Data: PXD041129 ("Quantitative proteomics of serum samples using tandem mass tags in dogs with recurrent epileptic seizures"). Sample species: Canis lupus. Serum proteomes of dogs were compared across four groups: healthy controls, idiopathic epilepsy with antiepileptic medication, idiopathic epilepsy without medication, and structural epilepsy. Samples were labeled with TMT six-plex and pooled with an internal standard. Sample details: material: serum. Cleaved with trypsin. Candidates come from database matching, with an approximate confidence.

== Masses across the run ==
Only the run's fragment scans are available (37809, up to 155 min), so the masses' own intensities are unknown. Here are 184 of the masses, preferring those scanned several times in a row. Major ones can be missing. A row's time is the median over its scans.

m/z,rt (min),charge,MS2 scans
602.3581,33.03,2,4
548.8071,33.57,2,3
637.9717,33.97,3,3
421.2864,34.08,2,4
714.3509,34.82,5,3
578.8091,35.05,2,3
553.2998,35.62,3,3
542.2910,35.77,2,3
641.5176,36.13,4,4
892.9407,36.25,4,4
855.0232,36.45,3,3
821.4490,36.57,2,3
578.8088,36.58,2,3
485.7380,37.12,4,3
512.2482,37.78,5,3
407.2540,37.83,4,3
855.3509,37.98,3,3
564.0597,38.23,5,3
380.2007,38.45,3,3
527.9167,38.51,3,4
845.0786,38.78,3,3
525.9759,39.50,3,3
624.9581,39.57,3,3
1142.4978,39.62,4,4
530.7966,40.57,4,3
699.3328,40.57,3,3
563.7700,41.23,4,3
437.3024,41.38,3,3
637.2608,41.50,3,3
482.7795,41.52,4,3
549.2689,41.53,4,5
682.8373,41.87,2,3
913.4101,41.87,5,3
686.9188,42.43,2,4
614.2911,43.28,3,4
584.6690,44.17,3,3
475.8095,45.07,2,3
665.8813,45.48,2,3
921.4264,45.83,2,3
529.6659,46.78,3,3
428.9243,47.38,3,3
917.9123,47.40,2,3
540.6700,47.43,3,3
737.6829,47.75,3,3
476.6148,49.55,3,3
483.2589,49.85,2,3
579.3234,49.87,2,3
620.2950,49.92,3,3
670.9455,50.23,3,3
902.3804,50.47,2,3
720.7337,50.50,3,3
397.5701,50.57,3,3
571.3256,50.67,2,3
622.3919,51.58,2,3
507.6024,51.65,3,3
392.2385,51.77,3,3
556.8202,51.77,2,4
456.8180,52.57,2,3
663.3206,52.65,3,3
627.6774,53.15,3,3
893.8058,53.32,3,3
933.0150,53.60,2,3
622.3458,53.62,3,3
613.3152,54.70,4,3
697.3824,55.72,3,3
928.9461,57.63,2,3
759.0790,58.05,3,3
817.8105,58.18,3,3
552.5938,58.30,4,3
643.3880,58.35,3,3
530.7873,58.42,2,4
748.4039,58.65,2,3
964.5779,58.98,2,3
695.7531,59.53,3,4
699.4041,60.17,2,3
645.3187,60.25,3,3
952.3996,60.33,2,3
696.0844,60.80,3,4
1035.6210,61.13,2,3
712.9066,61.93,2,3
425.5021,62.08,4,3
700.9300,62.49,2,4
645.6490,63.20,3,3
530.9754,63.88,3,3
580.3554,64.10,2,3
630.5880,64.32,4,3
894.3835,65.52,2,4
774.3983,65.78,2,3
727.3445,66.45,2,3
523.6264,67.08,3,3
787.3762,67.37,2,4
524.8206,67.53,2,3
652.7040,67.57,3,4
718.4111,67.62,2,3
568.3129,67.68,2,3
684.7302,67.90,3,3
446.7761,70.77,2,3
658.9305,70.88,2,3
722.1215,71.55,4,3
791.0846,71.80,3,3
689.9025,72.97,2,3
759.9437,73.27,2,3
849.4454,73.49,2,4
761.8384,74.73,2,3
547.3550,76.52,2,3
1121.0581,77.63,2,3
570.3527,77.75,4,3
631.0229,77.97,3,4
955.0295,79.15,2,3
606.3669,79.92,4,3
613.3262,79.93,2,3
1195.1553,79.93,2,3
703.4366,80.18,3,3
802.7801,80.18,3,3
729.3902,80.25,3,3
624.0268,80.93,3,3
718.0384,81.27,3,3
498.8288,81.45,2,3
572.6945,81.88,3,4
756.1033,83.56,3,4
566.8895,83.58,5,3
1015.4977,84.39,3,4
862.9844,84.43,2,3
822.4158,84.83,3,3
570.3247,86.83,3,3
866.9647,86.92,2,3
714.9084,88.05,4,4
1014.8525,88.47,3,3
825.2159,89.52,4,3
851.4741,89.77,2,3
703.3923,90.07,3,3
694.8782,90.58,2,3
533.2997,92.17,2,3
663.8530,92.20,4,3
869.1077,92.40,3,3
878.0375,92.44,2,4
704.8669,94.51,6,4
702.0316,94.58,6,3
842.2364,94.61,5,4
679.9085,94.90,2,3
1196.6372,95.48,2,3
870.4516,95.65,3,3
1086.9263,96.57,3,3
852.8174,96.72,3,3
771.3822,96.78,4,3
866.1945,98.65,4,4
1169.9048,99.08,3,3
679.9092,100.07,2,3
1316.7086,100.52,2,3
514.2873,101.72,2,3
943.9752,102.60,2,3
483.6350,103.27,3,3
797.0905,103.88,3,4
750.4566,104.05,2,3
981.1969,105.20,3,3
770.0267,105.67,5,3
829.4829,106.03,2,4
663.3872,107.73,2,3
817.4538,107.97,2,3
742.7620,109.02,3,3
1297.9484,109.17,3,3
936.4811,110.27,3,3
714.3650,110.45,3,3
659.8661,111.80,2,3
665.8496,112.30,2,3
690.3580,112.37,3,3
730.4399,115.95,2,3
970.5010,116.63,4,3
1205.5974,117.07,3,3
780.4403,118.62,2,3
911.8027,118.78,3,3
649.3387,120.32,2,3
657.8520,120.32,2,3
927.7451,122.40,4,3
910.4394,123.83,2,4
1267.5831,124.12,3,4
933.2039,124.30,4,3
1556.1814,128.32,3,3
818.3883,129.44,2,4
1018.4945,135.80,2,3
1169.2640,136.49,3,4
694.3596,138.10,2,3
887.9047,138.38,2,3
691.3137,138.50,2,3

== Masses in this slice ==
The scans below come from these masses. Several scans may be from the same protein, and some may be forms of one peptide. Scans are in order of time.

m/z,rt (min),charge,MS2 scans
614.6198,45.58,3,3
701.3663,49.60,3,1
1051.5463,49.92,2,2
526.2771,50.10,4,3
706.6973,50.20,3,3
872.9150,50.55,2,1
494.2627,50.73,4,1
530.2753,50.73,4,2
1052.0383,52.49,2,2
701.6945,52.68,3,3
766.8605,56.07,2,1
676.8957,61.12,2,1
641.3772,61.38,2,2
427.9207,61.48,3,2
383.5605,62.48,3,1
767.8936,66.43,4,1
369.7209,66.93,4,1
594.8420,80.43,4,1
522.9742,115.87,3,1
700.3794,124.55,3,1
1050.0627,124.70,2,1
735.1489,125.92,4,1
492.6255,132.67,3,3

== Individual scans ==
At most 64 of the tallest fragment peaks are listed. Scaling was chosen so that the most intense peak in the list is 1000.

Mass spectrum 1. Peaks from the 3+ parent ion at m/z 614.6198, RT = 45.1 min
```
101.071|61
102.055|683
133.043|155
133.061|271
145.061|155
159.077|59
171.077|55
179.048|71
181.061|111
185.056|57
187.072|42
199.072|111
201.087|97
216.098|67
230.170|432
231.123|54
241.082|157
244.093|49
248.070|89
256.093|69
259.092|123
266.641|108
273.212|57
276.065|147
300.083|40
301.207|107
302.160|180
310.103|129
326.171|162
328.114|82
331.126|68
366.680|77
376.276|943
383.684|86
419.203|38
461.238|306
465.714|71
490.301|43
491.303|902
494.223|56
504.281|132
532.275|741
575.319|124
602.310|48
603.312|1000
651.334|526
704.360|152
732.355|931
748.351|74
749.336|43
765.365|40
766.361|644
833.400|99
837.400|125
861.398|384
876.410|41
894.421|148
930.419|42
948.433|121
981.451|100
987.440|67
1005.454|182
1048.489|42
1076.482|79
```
Peak assignments:
376.276 → y1
491.303 → y2
651.334 → y3
326.171 → y3^2
766.361 → y4
383.684 → y4^2
837.400 → y5
419.203 → y5^2
894.421 → y6
981.451 → y7
301.207 → b1
461.238 → b2
532.275 → b3
603.312 → b4
732.355 → b5
861.398 → b6
948.433 → b7
1005.454 → b8
1076.482 → b9
748.351 → y4-18
749.336 → y4-17
876.410 → y6-18
930.419 → b7-18
987.440 → b8-18
273.212 → a1
504.281 → a3
575.319 → a4
704.360 → a5
833.400 → a6
1048.489 → a9
145.061 → internal-SG
159.077 → internal-AN(deam)-28
187.072 → internal-AN(deam)
201.087 → internal-AE
216.098 → internal-SGA
241.082 → internal-EE-18
244.093 → internal-GAN(deam)
248.070 → internal-N(deam)C(cam)-28
259.092 → internal-EE
276.065 → internal-N(deam)C(cam)
331.126 → internal-SGAN(deam)
102.055 → imm. E
133.043 → imm. C(cam)
230.170 → tag ion
Candidate: (tmt)-AC(cam)AAEESGAN(deam)C(cam)DK(tmt)
Chance of being right: 99%
Close rivals: none close
Protein: Albumin (ALB, P49822)

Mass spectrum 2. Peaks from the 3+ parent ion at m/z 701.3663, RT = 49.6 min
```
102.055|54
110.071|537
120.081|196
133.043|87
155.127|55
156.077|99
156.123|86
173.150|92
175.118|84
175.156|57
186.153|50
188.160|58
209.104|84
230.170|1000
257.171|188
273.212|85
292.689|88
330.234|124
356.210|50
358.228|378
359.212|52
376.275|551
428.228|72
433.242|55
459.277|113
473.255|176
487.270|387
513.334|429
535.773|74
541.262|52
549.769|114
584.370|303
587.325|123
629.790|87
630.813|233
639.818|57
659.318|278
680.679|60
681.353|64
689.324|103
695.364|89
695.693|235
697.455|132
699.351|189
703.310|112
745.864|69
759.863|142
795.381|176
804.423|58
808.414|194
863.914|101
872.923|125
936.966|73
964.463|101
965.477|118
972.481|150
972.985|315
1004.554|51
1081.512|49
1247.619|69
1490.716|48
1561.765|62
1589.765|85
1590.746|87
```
Peak assignments:
376.275 → y1
513.334 → y2
257.171 → y2^2
584.370 → y3
292.689 → y3^2
697.455 → y4
1004.554 → y6
808.414 → y11^2
358.228 → b1
487.270 → b2
699.351 → b4
428.228 → b5^2
549.769 → b7^2
629.790 → b8^2
759.863 → b10^2
1589.765 → b11
795.381 → b11^2
863.914 → b12^2
1081.512 → b7-17
541.262 → b7-17^2
330.234 → a1
459.277 → a2
1561.765 → a11
695.364 → precursor-18^3
695.693 → precursor-17^3
209.104 → internal-AH
102.055 → imm. E
110.071 → imm. H
120.081 → imm. F
133.043 → imm. C(cam)
230.170 → tag ion
Candidate: (tmt)-QEPDRNEC(cam)FLAHK(tmt)
Chance of being right: 99%
Close rivals: none close
Protein: Albumin (ALB, P49822)

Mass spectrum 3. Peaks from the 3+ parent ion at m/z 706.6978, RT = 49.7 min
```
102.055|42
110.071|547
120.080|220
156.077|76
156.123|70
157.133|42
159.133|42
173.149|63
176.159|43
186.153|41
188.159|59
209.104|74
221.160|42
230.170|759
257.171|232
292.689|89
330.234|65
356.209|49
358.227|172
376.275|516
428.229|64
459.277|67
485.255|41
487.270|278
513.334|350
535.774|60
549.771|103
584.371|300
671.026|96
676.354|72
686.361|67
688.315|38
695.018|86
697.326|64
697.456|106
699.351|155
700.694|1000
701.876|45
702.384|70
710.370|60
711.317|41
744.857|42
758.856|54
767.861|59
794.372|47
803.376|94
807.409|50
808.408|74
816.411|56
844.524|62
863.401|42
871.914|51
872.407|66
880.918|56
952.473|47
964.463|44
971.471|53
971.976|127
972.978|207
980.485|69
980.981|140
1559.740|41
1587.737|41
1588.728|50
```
Peak assignments: nothing assigned
Candidate: not identified

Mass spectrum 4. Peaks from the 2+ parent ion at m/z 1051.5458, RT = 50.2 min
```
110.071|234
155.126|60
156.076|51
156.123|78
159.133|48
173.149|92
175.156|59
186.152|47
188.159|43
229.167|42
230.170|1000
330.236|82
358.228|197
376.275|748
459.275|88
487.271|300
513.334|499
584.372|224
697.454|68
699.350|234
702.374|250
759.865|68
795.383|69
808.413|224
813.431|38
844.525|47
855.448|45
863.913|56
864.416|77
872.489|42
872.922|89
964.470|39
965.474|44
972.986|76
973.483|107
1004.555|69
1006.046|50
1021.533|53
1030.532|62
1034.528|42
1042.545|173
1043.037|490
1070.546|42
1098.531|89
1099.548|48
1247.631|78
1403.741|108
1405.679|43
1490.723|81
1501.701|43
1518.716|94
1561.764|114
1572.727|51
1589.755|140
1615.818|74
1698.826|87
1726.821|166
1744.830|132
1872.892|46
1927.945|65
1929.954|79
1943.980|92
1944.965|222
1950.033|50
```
Same neutral mass as scan 2, at another charge. Shared peaks include that scan's b11^2, b12^2, y1, y2, y3, y4, y6 and y11^2.
Peak assignments:
376.275 → y1
513.334 → y2
584.372 → y3
697.454 → y4
844.525 → y5
1004.555 → y6
1247.631 → y8
1403.741 → y9
702.374 → y9^2
1615.818 → y11
808.413 → y11^2
358.228 → b1
487.271 → b2
699.350 → b4
855.448 → b5
1098.531 → b7
1518.716 → b10
759.865 → b10^2
1589.755 → b11
795.383 → b11^2
1726.821 → b12
863.913 → b12^2
864.416 → y12-17^2
1501.701 → b10-17
1572.727 → b11-17
330.236 → a1
459.275 → a2
1070.546 → a7
1490.723 → a10
1561.764 → a11
1698.826 → a12
1042.545 → precursor-18^2
1043.037 → precursor-17^2
110.071 → imm. H
230.170 → tag ion
Candidate: (tmt)-QEPDRNEC(cam)FLAHK(tmt)
Chance of being right: 99%
Close rivals: none close
Protein: Albumin (ALB, P49822)

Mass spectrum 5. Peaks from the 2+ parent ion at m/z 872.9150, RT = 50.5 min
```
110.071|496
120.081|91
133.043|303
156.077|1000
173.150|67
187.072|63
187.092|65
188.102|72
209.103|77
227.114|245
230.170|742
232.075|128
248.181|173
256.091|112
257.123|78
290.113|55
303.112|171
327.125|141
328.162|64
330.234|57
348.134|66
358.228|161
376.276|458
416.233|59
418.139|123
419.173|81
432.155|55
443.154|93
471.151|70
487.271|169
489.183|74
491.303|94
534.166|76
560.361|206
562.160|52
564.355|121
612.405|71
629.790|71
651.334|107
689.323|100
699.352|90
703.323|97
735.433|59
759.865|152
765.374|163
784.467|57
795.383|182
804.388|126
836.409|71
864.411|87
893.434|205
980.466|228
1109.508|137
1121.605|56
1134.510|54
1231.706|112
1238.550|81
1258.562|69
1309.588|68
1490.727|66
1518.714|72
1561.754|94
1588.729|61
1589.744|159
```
Relative to scan 4, this peptide measures about 357.26 Da lighter. Recurring here: that scan's b1, b2, b4, b10, b10^2 and b11^2. Shifted by that mass: that scan's y2 to 156.077 (y1 here), y3 to 227.114 (y2 here).
Peak assignments:
156.077 → y1
227.114 → y2
358.228 → b1
487.271 → b2
699.352 → b4
1258.562 → b8
629.790 → b8^2
703.323 → b9^2
1518.714 → b10
759.865 → b10^2
795.383 → b11^2
209.103 → y2-18
330.234 → a1
1490.727 → a10
864.411 → precursor-17^2
110.071 → imm. H
120.081 → imm. F
133.043 → imm. C(cam)
230.170 → tag ion
Candidate: (tmt)-QEPDRNEC(cam)FLAH
Chance of being right: 99%
Close rivals: none close
Protein: Albumin (ALB, P49822)

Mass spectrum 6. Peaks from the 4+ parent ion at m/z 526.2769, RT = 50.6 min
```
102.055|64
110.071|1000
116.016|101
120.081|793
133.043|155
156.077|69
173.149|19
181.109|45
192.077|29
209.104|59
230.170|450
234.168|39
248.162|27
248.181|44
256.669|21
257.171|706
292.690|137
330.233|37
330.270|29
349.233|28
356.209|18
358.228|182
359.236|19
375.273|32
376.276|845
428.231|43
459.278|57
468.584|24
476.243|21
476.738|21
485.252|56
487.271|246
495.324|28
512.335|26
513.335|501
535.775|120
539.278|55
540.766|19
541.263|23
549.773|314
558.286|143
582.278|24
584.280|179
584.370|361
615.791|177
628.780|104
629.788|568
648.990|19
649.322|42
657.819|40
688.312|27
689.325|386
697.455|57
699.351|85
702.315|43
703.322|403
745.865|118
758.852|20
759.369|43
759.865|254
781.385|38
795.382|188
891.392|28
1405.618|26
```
The same neutral mass as scan 2, in a different charge state. Shared peaks include scan 2's b10^2, b11^2, y1, y2, y2^2, y3, y3^2 and y4.
Peak assignments:
376.276 → y1
513.335 → y2
257.171 → y2^2
584.370 → y3
292.690 → y3^2
697.455 → y4
349.233 → y4^2
468.584 → y9^3
539.278 → y11^3
358.228 → b1
487.271 → b2
699.351 → b4
428.231 → b5^2
485.252 → b6^2
549.773 → b7^2
629.788 → b8^2
703.322 → b9^2
759.865 → b10^2
795.382 → b11^2
495.324 → y2-18
476.243 → b6-18^2
476.738 → b6-17^2
540.766 → b7-18^2
541.263 → b7-17^2
330.233 → a1
459.278 → a2
181.109 → internal-AH-28
209.104 → internal-AH
102.055 → imm. E
110.071 → imm. H
120.081 → imm. F
133.043 → imm. C(cam)
230.170 → tag ion
Candidate: (tmt)-QEPDRNEC(cam)FLAHK(tmt)
Chance of being right: 99%
Close rivals: none close
Protein: Albumin (ALB, P49822)

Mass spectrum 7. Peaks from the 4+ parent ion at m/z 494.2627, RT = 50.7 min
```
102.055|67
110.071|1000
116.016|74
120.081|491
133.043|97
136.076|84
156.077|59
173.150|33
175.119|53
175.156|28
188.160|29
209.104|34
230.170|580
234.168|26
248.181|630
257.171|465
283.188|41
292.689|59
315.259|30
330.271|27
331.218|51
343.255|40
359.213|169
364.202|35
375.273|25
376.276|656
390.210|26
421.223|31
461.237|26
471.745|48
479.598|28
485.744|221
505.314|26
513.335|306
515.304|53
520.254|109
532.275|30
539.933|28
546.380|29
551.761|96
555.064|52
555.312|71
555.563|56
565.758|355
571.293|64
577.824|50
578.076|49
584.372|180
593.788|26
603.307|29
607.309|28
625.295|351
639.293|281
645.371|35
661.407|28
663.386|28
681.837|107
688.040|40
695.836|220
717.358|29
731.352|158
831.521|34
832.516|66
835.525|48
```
Compared with scan 4, the neutral mass is about 128.06 Da lighter. The peaks in common include scan 4's y1, y2 and y3. Moved by the same mass, divided by the ion's charge: that scan's b2 to 359.213 (b1 here), b4 to 571.293 (b3 here), b10^2 to 695.836 (b9^2 here), b11^2 to 731.352 (b10^2 here).
Peak assignments:
376.276 → y1
513.335 → y2
257.171 → y2^2
584.372 → y3
292.689 → y3^2
359.213 → b1
571.293 → b3
364.202 → b4^2
421.223 → b5^2
485.744 → b6^2
565.758 → b7^2
639.293 → b8^2
695.836 → b9^2
731.352 → b10^2
331.218 → a1
209.104 → internal-AH
102.055 → imm. E
110.071 → imm. H
120.081 → imm. F
133.043 → imm. C(cam)
230.170 → tag ion
Candidate: (tmt)-EPDRNEC(cam)FLAHK(tmt)
Chance of being right: 99%
Close rivals: none close
Protein: Albumin (ALB, P49822)

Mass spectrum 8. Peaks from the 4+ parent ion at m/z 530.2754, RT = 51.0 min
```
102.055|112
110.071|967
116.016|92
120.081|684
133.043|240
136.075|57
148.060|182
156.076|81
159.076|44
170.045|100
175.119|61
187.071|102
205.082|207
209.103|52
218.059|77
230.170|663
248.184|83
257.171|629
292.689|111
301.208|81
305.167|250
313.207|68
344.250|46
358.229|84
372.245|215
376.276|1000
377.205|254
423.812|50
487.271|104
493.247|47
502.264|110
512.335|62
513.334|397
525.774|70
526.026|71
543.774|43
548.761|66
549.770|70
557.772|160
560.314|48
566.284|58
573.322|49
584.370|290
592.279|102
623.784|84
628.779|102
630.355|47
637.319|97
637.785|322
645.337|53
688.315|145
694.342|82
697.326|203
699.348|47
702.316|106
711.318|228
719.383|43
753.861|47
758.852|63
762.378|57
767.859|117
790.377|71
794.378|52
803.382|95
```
Compared with scan 6, this peptide measures about 15.99 Da heavier. Recurring here: scan 6's b1, b2, y1, y2, y2^2, y3 and y3^2. Shifted by that mass, divided by the ion's charge: scan 6's b6^2 to 493.247, b7^2 to 557.772, b8^2 to 637.785, b9^2 to 711.318, b10^2 to 767.859.
Peak assignments:
376.276 → y1
513.334 → y2
257.171 → y2^2
584.370 → y3
292.689 → y3^2
358.229 → b1
487.271 → b2
493.247 → b6^2
557.772 → b7^2
637.785 → b8^2
711.318 → b9^2
767.859 → b10^2
803.382 → b11^2
548.761 → b7-18^2
628.779 → b8-18^2
702.316 → b9-18^2
758.852 → b10-18^2
794.378 → b11-18^2
525.774 → precursor-18^4
209.103 → internal-AH
102.055 → imm. E
110.071 → imm. H
120.081 → imm. F
133.043 → imm. C(cam)
230.170 → tag ion
526.026 → precursor-18^4 13C
Candidate: (tmt)-QEP(ox)DRNEC(cam)FLAHK(tmt)
Chance of being right: 55%
Close rivals: none close
Protein: Albumin (ALB, P49822), if the peptide is right

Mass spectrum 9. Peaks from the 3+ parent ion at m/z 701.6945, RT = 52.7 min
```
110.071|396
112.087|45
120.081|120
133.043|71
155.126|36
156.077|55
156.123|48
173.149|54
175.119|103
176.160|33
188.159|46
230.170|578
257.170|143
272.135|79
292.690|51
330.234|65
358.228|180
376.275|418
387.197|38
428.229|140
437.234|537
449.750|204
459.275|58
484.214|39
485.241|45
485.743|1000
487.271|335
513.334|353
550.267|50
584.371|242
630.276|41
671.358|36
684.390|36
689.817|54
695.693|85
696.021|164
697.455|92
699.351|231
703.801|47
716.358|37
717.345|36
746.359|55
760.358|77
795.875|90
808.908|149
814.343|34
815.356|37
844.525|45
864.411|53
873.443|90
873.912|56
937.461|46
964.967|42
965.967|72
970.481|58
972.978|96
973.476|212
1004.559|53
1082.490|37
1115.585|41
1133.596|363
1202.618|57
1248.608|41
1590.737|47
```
Against scan 6, this peptide measures about 0.98 Da heavier. Recurring here: scan 6's b4, b5^2, y1, y2, y2^2, y3, y3^2 and y4. Moved by the same mass, divided by the ion's charge: scan 6's b6^2 to 485.743, b7^2 to 550.267, b8^2 to 630.276, b10^2 to 760.358, b11^2 to 795.875.
Peak assignments:
376.275 → y1
513.334 → y2
257.170 → y2^2
584.371 → y3
292.690 → y3^2
697.455 → y4
844.525 → y5
1004.559 → y6
1133.596 → y7
808.908 → y11^2
358.228 → b1
487.271 → b2
699.351 → b4
428.229 → b5^2
970.481 → b6
485.743 → b6^2
550.267 → b7^2
630.276 → b8^2
760.358 → b10^2
1590.737 → b11
795.875 → b11^2
864.411 → b12^2
1115.585 → y7-18
1082.490 → b7-17
330.234 → a1
459.275 → a2
671.358 → a4
695.693 → precursor-18^3
696.021 → precursor-17^3
272.135 → internal-DR
484.214 → internal-PDRN(deam)
110.071 → imm. H
112.087 → imm. R-17
120.081 → imm. F
133.043 → imm. C(cam)
230.170 → tag ion
Candidate: (tmt)-QEPDRN(deam)EC(cam)FLAHK(tmt)
Chance of being right: 99%
Close rivals: none close
Protein: Albumin (ALB, P49822)

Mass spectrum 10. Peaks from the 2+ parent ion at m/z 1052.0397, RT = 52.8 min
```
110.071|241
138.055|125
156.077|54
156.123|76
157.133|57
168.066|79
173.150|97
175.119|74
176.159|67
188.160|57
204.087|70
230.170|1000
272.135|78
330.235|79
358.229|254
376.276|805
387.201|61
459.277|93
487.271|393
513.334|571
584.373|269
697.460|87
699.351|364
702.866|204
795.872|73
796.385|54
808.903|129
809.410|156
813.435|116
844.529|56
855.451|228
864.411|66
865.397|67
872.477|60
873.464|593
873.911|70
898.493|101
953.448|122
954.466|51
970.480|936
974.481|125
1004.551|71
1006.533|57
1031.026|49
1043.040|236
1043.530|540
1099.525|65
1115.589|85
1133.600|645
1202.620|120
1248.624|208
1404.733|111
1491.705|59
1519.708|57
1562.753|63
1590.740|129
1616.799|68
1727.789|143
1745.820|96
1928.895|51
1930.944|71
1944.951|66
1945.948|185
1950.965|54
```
The same neutral mass as scan 9, at another charge and at about the same time. The peaks in common include that scan's y1, y2, y3, y4, y5, y6, y7 and y11^2.
Peak assignments:
376.276 → y1
513.334 → y2
584.373 → y3
697.460 → y4
844.529 → y5
1004.551 → y6
1133.600 → y7
1248.624 → y8
1404.733 → y9
702.866 → y9^2
1616.799 → y11
808.903 → y11^2
358.229 → b1
487.271 → b2
699.351 → b4
855.451 → b5
970.480 → b6
1099.525 → b7
1519.708 → b10
1590.740 → b11
795.872 → b11^2
1727.789 → b12
864.411 → b12^2
1115.589 → y7-18
953.448 → b6-17
330.235 → a1
459.277 → a2
1491.705 → a10
1562.753 → a11
1043.040 → precursor-18^2
1043.530 → precursor-17^2
272.135 → internal-DR
110.071 → imm. H
230.170 → tag ion
809.410 → y11^2 13C
Candidate: (tmt)-QEPDRN(deam)EC(cam)FLAHK(tmt)
Chance of being right: 99%
Close rivals: none close
Protein: Albumin (ALB, P49822)

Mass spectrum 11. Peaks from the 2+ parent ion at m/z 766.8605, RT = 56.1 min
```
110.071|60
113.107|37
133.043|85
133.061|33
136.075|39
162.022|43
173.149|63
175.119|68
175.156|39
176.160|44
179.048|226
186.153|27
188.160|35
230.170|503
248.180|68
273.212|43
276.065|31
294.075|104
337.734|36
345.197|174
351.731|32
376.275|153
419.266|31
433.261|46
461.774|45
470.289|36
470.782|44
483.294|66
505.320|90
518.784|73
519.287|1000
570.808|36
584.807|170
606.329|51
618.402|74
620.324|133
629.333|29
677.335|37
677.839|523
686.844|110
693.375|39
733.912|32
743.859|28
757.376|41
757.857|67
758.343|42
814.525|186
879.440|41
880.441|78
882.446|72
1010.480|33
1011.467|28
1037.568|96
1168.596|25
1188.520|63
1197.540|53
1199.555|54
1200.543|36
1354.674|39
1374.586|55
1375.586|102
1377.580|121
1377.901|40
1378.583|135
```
Peak assignments:
179.048 → y1
294.075 → y2
1188.520 → y8
345.197 → b1
461.774 → b4^2
1037.568 → b5
519.287 → b5^2
584.807 → b6^2
620.324 → b7^2
1354.674 → b8
677.839 → b8^2
276.065 → y2-18
757.857 → precursor-18^2
758.343 → precursor-17^2
693.375 → internal-K(tmt)YGD
133.043 → imm. C(cam)
136.075 → imm. Y
230.170 → tag ion
Candidate: (tmt)-DK(tmt)YGDMADC(cam)
Chance of being right: 99%
Close rivals: none close
Protein: Albumin (ALB, P49822)

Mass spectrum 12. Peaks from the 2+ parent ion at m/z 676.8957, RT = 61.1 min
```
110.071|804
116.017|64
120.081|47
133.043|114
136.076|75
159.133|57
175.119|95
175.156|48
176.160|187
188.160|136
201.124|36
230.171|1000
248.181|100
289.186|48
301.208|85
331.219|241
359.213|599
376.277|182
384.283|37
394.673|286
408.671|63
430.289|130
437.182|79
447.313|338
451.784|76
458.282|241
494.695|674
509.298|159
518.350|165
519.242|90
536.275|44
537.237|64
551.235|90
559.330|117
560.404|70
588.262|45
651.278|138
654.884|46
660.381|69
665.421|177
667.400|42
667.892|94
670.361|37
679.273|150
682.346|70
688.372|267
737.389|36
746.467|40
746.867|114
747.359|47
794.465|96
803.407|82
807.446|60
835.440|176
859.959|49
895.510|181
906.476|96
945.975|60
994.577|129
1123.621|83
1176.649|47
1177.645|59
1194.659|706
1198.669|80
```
Peak assignments:
447.313 → y2
518.350 → y3
665.421 → y4
794.465 → y5
895.510 → y6
994.577 → y7
359.213 → b1
458.282 → b2
559.330 → b3
688.372 → b4
835.440 → b5
906.476 → b6
670.361 → b4-18
331.219 → a1
430.289 → a2
660.381 → a4
807.446 → a5
667.892 → precursor-18^2
120.081 → imm. F
230.171 → tag ion
Candidate: (tmt)-EVTEFAK(tmt)A
Chance of being right: 99%
Close rivals: none close
Protein: Albumin (ALB, P49822)

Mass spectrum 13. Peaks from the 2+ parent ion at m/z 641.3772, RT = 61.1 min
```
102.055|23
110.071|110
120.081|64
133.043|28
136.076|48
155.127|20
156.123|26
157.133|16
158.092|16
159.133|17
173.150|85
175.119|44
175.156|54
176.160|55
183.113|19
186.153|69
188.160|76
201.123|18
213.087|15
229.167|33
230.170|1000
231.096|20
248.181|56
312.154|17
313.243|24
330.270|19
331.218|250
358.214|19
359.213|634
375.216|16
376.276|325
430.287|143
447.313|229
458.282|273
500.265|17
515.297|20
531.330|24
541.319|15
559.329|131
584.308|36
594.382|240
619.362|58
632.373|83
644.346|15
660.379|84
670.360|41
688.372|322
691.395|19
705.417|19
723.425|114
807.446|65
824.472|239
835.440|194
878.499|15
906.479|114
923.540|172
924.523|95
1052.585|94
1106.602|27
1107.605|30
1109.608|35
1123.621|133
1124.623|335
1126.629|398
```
Relative to scan 12, the neutral mass is about 71.04 Da lighter. The peaks in common include scan 12's b1, b2, b3, b4, b5 and b6. Moved by the same mass: scan 12's y2 to 376.276 (y1 here), y3 to 447.313 (y2 here), y4 to 594.382 (y3 here), y5 to 723.425 (y4 here), y6 to 824.472 (y5 here).
Peak assignments:
376.276 → y1
447.313 → y2
594.382 → y3
723.425 → y4
824.472 → y5
923.540 → y6
359.213 → b1
458.282 → b2
559.329 → b3
688.372 → b4
835.440 → b5
906.479 → b6
705.417 → y4-18
807.446 → y5-17
541.319 → b3-18
670.360 → b4-18
331.218 → a1
430.287 → a2
531.330 → a3
660.379 → a4
632.373 → precursor-18^2
183.113 → internal-VT-18
201.123 → internal-VT
213.087 → internal-TE-18
231.096 → internal-TE
102.055 → imm. E
120.081 → imm. F
230.170 → tag ion
Candidate: (tmt)-EVTEFAK(tmt)
Chance of being right: 99%
Close rivals: none close
Protein: Albumin (ALB, P49822)

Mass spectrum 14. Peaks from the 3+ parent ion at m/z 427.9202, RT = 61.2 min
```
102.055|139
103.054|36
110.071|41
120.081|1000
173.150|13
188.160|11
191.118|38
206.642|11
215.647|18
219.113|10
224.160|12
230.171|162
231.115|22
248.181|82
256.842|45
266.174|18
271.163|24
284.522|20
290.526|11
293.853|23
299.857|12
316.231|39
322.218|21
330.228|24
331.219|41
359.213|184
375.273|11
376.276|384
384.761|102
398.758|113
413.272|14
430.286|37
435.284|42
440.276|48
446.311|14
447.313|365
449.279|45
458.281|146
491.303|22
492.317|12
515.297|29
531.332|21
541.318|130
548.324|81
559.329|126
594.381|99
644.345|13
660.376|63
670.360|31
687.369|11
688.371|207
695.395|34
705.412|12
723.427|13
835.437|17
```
Same neutral mass as scan 13, in a different charge state and at about the same time. Recurring here: scan 13's b2, b3, b4, b5, y1, y2, y3 and y4.
Peak assignments:
376.276 → y1
447.313 → y2
224.160 → y2^2
594.381 → y3
723.427 → y4
359.213 → b1
458.281 → b2
559.329 → b3
688.371 → b4
835.437 → b5
215.647 → y2-17^2
705.412 → y4-18
541.318 → b3-18
670.360 → b4-18
331.219 → a1
430.286 → a2
531.332 → a3
660.376 → a4
191.118 → internal-FA-28
219.113 → internal-FA
102.055 → imm. E
120.081 → imm. F
230.171 → tag ion
Candidate: (tmt)-EVTEFAK(tmt)
Chance of being right: 99%
Close rivals: none close
Protein: Albumin (ALB, P49822)

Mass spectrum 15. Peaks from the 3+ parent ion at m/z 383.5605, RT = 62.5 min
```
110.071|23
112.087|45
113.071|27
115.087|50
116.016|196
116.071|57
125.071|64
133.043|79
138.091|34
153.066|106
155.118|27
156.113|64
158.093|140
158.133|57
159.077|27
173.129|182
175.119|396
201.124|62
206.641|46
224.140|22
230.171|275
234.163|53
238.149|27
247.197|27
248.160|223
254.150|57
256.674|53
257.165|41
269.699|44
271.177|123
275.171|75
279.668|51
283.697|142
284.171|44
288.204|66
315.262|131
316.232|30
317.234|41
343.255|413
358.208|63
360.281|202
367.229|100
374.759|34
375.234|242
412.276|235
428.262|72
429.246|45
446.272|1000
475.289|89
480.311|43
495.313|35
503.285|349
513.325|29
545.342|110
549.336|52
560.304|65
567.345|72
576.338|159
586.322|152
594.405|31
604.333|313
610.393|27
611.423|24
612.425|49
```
Peak assignments:
175.119 → y1
288.204 → y2
375.234 → y3
446.272 → y4
545.342 → y5
343.255 → b1
503.285 → b2
604.333 → b3
158.093 → y1-17
271.177 → y2-17
358.208 → y3-17
428.262 → y4-18
429.246 → y4-17
586.322 → b3-18
315.262 → a1
475.289 → a2
576.338 → a3
159.077 → internal-AS
173.129 → internal-TV-28
201.124 → internal-TV
112.087 → imm. R-17
133.043 → imm. C(cam)
230.171 → tag ion
Candidate: (tmt)-LC(cam)TVASLR
Chance of being right: 99%
Close rivals: none close
Protein: Albumin (ALB, P49822)

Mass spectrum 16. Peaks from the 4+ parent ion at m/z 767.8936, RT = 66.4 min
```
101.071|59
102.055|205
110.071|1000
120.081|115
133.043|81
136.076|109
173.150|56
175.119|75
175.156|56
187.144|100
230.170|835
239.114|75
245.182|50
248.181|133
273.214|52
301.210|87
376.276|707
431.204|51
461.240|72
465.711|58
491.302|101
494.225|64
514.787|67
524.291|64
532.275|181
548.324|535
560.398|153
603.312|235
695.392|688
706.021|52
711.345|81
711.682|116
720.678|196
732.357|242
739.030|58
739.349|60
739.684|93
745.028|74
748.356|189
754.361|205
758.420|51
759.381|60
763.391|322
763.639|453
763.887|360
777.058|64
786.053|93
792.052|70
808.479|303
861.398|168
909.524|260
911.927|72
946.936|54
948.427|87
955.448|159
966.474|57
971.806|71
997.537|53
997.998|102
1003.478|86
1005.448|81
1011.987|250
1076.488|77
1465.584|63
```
Relative to scan 1, the neutral mass is about 1226.71 Da heavier. The peaks in common include that scan's b4, b5, b6, b7, b8, b9, y1 and y2.
Peak assignments:
376.276 → y1
491.302 → y2
548.324 → y3
695.392 → y4
808.479 → y5
909.524 → y6
301.210 → b1
461.240 → b2
532.275 → b3
603.312 → b4
732.357 → b5
861.398 → b6
948.427 → b7
1005.448 → b8
1076.488 → b9
1465.584 → b12
911.927 → b13^2
955.448 → b14^2
1011.987 → b15^2
720.678 → b16^3
754.361 → b17^3
792.052 → b18^3
514.787 → y7-18^2
946.936 → b14-17^2
1003.478 → b15-17^2
273.214 → a1
763.391 → precursor-18^4
763.639 → precursor-17^4
239.114 → internal-HT
102.055 → imm. E
110.071 → imm. H
120.081 → imm. F
133.043 → imm. C(cam)
230.170 → tag ion
763.887 → precursor-17^4 13C
Candidate: (tmt)-AC(cam)AAEESGANC(cam)DK(tmt)SLHTLFGDK(tmt)
Chance of being right: 99%
Close rivals: none close
Protein: Albumin (ALB, P49822)

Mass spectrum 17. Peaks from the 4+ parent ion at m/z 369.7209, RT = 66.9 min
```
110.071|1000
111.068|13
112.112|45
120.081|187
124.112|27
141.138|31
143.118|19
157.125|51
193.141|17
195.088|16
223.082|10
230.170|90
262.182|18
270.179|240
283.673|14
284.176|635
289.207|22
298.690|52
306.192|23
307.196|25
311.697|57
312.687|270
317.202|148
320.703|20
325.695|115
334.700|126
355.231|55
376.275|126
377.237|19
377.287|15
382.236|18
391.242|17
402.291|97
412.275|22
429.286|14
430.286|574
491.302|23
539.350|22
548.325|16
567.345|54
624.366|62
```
Relative to scan 16, this peptide measures about 1592.69 Da lighter. Shared peaks include scan 16's y1, y2 and y3.
Peak assignments:
376.275 → y1
491.302 → y2
548.325 → y3
317.202 → b1
430.286 → b2
567.345 → b3
284.176 → b3^2
334.700 → b4^2
391.242 → b5^2
412.275 → b2-18
325.695 → b4-18^2
382.236 → b5-18^2
289.207 → a1
402.291 → a2
539.350 → a3
110.071 → imm. H
120.081 → imm. F
230.170 → tag ion
Candidate: (tmt)-SLHTLFGDK(tmt)
Chance of being right: 99%
Close rivals: none close
Protein: Albumin (ALB, P49822)

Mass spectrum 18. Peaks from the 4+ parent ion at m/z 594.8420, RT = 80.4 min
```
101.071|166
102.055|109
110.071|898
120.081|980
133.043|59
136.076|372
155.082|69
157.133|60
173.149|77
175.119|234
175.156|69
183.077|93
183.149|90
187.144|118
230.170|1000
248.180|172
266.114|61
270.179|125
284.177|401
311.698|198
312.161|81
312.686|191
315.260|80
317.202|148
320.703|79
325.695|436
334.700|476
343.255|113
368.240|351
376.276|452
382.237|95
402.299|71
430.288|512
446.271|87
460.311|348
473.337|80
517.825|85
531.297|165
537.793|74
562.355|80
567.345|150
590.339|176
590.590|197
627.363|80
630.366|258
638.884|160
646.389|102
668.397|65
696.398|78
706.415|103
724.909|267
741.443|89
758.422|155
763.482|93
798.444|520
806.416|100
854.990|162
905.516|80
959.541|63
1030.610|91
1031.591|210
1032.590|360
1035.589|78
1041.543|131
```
Compared with scan 17, this peptide measures about 900.48 Da heavier. Recurring here: scan 17's b1, b2, b3, b3^2 and b4^2.
Peak assignments:
175.119 → y1
446.271 → y4
646.389 → y6
806.416 → y7
638.884 → y9^2
696.398 → y10^2
724.909 → y11^2
798.444 → y12^2
854.990 → y13^2
905.516 → y14^2
317.202 → b1
430.288 → b2
567.345 → b3
284.177 → b3^2
668.397 → b4
334.700 → b4^2
630.366 → y9-17^2
325.695 → b4-18^2
382.237 → b5-18^2
590.339 → precursor-18^4
590.590 → precursor-17^4
110.071 → imm. H
120.081 → imm. F
133.043 → imm. C(cam)
230.170 → tag ion
Candidate: (tmt)-SLHTLFGDK(tmt)LC(cam)TVASLR
Chance of being right: 99%
Close rivals: none close
Protein: Albumin (ALB, P49822)

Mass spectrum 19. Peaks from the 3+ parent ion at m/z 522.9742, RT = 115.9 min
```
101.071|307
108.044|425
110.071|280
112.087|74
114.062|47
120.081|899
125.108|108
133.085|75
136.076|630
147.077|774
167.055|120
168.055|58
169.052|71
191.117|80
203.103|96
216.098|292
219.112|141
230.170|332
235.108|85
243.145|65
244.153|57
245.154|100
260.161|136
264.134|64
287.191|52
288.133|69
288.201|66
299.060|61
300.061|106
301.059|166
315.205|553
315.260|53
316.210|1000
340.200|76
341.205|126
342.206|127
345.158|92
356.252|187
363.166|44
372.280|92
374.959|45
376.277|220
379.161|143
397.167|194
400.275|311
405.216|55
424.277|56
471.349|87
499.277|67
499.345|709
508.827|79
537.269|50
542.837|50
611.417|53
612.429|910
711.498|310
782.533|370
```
Peak assignments:
147.077 → y1
260.161 → y2
287.191 → b1
400.275 → b2
499.345 → b3
612.429 → b4
711.498 → b5
782.533 → b6
405.216 → y3-18
372.280 → a2
471.349 → a3
191.117 → internal-AF-28
216.098 → internal-SQ
219.112 → internal-AF
235.108 → internal-FS
345.158 → internal-FSQ-18
363.166 → internal-FSQ
379.161 → internal-SQY
101.071 → imm. Q
120.081 → imm. F
136.076 → imm. Y
230.170 → tag ion
Candidate: (tmt)-GLVLVAFSQYLQ
Chance of being right: 99%
Close rivals: none close
Protein: Albumin (ALB, P49822)

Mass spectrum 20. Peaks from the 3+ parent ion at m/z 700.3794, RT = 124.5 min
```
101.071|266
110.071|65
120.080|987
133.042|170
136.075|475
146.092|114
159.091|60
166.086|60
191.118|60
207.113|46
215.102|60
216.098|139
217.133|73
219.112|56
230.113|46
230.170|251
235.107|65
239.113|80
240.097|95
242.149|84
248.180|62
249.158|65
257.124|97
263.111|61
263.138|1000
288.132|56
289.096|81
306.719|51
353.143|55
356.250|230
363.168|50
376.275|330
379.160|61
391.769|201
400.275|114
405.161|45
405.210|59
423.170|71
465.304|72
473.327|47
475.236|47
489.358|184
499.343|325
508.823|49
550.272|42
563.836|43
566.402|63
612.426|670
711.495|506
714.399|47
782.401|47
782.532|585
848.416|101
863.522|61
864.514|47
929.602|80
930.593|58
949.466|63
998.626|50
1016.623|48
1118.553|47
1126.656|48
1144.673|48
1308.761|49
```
Against scan 19, this peptide measures about 532.22 Da heavier. The peaks in common include scan 19's b2, b3, b4, b5 and b6.
Peak assignments:
166.086 → y1
263.138 → y2
423.170 → y3
400.275 → b2
499.343 → b3
612.426 → b4
711.495 → b5
782.532 → b6
929.602 → b7
1016.623 → b8
405.161 → y3-18
998.626 → b8-18
191.118 → internal-AF-28
207.113 → internal-FS-28
216.098 → internal-SQ
219.112 → internal-AF
235.107 → internal-FS
242.149 → internal-LQ
257.124 → internal-QQ
289.096 → internal-QC(cam)
363.168 → internal-FSQ
379.160 → internal-SQY
405.210 → internal-QYL
101.071 → imm. Q
120.080 → imm. F
133.042 → imm. C(cam)
136.075 → imm. Y
230.170 → tag ion
Candidate: (tmt)-GLVLVAFSQYLQQC(cam)PF
Chance of being right: 99%
Close rivals: none close
Protein: Albumin (ALB, P49822)

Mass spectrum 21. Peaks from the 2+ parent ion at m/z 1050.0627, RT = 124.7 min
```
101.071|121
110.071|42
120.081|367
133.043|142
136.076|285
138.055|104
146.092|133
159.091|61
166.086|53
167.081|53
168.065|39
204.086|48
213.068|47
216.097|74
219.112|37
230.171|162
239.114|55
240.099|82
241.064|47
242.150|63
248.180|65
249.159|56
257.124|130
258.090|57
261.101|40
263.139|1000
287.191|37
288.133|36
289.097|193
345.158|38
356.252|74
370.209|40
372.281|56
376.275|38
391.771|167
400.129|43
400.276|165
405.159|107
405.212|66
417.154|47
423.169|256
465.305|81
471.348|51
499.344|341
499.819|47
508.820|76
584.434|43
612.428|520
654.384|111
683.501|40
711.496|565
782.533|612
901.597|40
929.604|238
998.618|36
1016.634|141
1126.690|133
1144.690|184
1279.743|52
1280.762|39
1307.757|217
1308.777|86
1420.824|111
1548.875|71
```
Same neutral mass as scan 20, at another charge and at about the same time. Shared peaks include that scan's b4, b5, b6, b7, b8, y1, y2 and y3.
Peak assignments:
166.086 → y1
263.139 → y2
423.169 → y3
287.191 → b1
400.276 → b2
499.344 → b3
612.428 → b4
711.496 → b5
782.533 → b6
929.604 → b7
1016.634 → b8
1144.690 → b9
1307.757 → b10
405.159 → y3-18
998.618 → b8-18
1126.690 → b9-18
372.281 → a2
471.348 → a3
584.434 → a4
683.501 → a5
216.097 → internal-SQ
219.112 → internal-AF
242.150 → internal-LQ
257.124 → internal-QQ
258.090 → internal-C(cam)P
261.101 → internal-QC(cam)-28
289.097 → internal-QC(cam)
370.209 → internal-LQQ
405.212 → internal-QYL
417.154 → internal-QQC(cam)
101.071 → imm. Q
120.081 → imm. F
133.043 → imm. C(cam)
136.076 → imm. Y
230.171 → tag ion
Candidate: (tmt)-GLVLVAFSQYLQQC(cam)PF
Chance of being right: 99%
Close rivals: none close
Protein: Albumin (ALB, P49822)

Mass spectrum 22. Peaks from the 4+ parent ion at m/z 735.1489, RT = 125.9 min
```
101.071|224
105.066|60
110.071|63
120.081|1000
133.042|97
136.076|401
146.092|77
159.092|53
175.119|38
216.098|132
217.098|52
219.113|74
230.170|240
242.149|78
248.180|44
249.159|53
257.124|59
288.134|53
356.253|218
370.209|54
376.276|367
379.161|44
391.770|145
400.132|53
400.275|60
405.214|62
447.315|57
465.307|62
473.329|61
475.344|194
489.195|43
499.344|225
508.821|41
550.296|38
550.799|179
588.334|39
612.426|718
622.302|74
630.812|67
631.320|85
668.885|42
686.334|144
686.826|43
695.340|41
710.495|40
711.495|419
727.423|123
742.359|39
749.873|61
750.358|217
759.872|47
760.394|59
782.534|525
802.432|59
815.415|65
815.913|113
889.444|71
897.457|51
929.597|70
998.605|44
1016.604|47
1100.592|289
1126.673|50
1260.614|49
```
Peak assignments:
376.276 → y1
475.344 → y2
727.423 → y4
1100.592 → y7
550.799 → y7^2
1260.614 → y8
630.812 → y8^2
815.415 → y11^2
400.275 → b2
499.344 → b3
612.426 → b4
711.495 → b5
782.534 → b6
929.597 → b7
622.302 → y8-17^2
686.334 → y9-17^2
749.873 → y10-18^2
750.358 → y10-17^2
1126.673 → b9-18
216.098 → internal-SQ
219.113 → internal-AF
242.149 → internal-LQ
257.124 → internal-QQ
370.209 → internal-LQQ
379.161 → internal-SQY
405.214 → internal-QYL
489.195 → internal-PFED
101.071 → imm. Q
110.071 → imm. H
120.081 → imm. F
133.042 → imm. C(cam)
136.076 → imm. Y
230.170 → tag ion
815.913 → y11^2 13C
Candidate: (tmt)-GLVLVAFSQYLQQC(cam)PFEDHVK(tmt) via the M+1 peak
Chance of being right: 85%
Close rivals: none close
Protein: Albumin (ALB, P49822)

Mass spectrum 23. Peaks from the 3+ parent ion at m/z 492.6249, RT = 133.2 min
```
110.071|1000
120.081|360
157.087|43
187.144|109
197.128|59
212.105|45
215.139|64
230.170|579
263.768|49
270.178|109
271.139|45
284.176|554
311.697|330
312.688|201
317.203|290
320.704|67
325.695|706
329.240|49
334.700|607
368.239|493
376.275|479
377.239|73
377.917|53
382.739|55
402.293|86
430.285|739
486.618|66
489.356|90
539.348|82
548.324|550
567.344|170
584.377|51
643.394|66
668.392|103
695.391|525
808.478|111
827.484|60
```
Same neutral mass as scan 17, at another charge, but 66 min later. Shared peaks include that scan's b1, b2, b3, b3^2, b4^2, y1 and y3.
Peak assignments:
376.275 → y1
548.324 → y3
695.391 → y4
808.478 → y5
317.203 → b1
430.285 → b2
567.344 → b3
284.176 → b3^2
668.392 → b4
334.700 → b4^2
325.695 → b4-18^2
402.293 → a2
539.348 → a3
486.618 → precursor-18^3
187.144 → internal-TL-28
197.128 → internal-TL-18
215.139 → internal-TL
110.071 → imm. H
120.081 → imm. F
230.170 → tag ion
Candidate: (tmt)-SLHTLFGDK(tmt)
Chance of being right: 99%
Close rivals: none close
Protein: Albumin (ALB, P49822)

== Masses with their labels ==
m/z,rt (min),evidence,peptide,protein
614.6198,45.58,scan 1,(tmt)-AC(cam)AAEESGAN(deam)C(cam)DK(tmt),ALB
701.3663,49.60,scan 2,(tmt)-QEPDRNEC(cam)FLAHK(tmt),ALB
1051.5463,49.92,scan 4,(tmt)-QEPDRNEC(cam)FLAHK(tmt),ALB
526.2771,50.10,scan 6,(tmt)-QEPDRNEC(cam)FLAHK(tmt),ALB
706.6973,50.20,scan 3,unlabelled,-
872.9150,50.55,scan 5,(tmt)-QEPDRNEC(cam)FLAH,ALB
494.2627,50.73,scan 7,(tmt)-EPDRNEC(cam)FLAHK(tmt),ALB
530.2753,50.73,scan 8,(tmt)-QEP(ox)DRNEC(cam)FLAHK(tmt) (uncertain),"ALB, if the peptide is right"
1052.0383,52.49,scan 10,(tmt)-QEPDRN(deam)EC(cam)FLAHK(tmt),ALB
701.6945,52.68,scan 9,(tmt)-QEPDRN(deam)EC(cam)FLAHK(tmt),ALB
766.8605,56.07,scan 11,(tmt)-DK(tmt)YGDMADC(cam),ALB
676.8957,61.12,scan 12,(tmt)-EVTEFAK(tmt)A,ALB
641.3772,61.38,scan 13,(tmt)-EVTEFAK(tmt),ALB
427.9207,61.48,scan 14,(tmt)-EVTEFAK(tmt),ALB
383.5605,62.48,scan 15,(tmt)-LC(cam)TVASLR,ALB
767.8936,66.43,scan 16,(tmt)-AC(cam)AAEESGANC(cam)DK(tmt)SLHTLFGDK(tmt),ALB
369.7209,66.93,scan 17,(tmt)-SLHTLFGDK(tmt),ALB
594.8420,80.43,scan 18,(tmt)-SLHTLFGDK(tmt)LC(cam)TVASLR,ALB
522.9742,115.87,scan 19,(tmt)-GLVLVAFSQYLQ,ALB
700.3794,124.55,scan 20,(tmt)-GLVLVAFSQYLQQC(cam)PF,ALB
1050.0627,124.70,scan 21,(tmt)-GLVLVAFSQYLQQC(cam)PF,ALB
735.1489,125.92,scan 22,(tmt)-GLVLVAFSQYLQQC(cam)PFEDHVK(tmt) via the M+1 peak,ALB
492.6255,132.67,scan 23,(tmt)-SLHTLFGDK(tmt),ALB

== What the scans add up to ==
- Scans 1, 2, 4, 5, 6, 7, 9, 10, 11, 12, 13, 14, 15, 16, 17, 18, 19, 20, 21, 22 and 23: 14 peptides of Albumin (ALB, P49822). These scans cover residues 45-65, 69-114 and 118-130 of its 608 residues. Scan 8 may belong here too.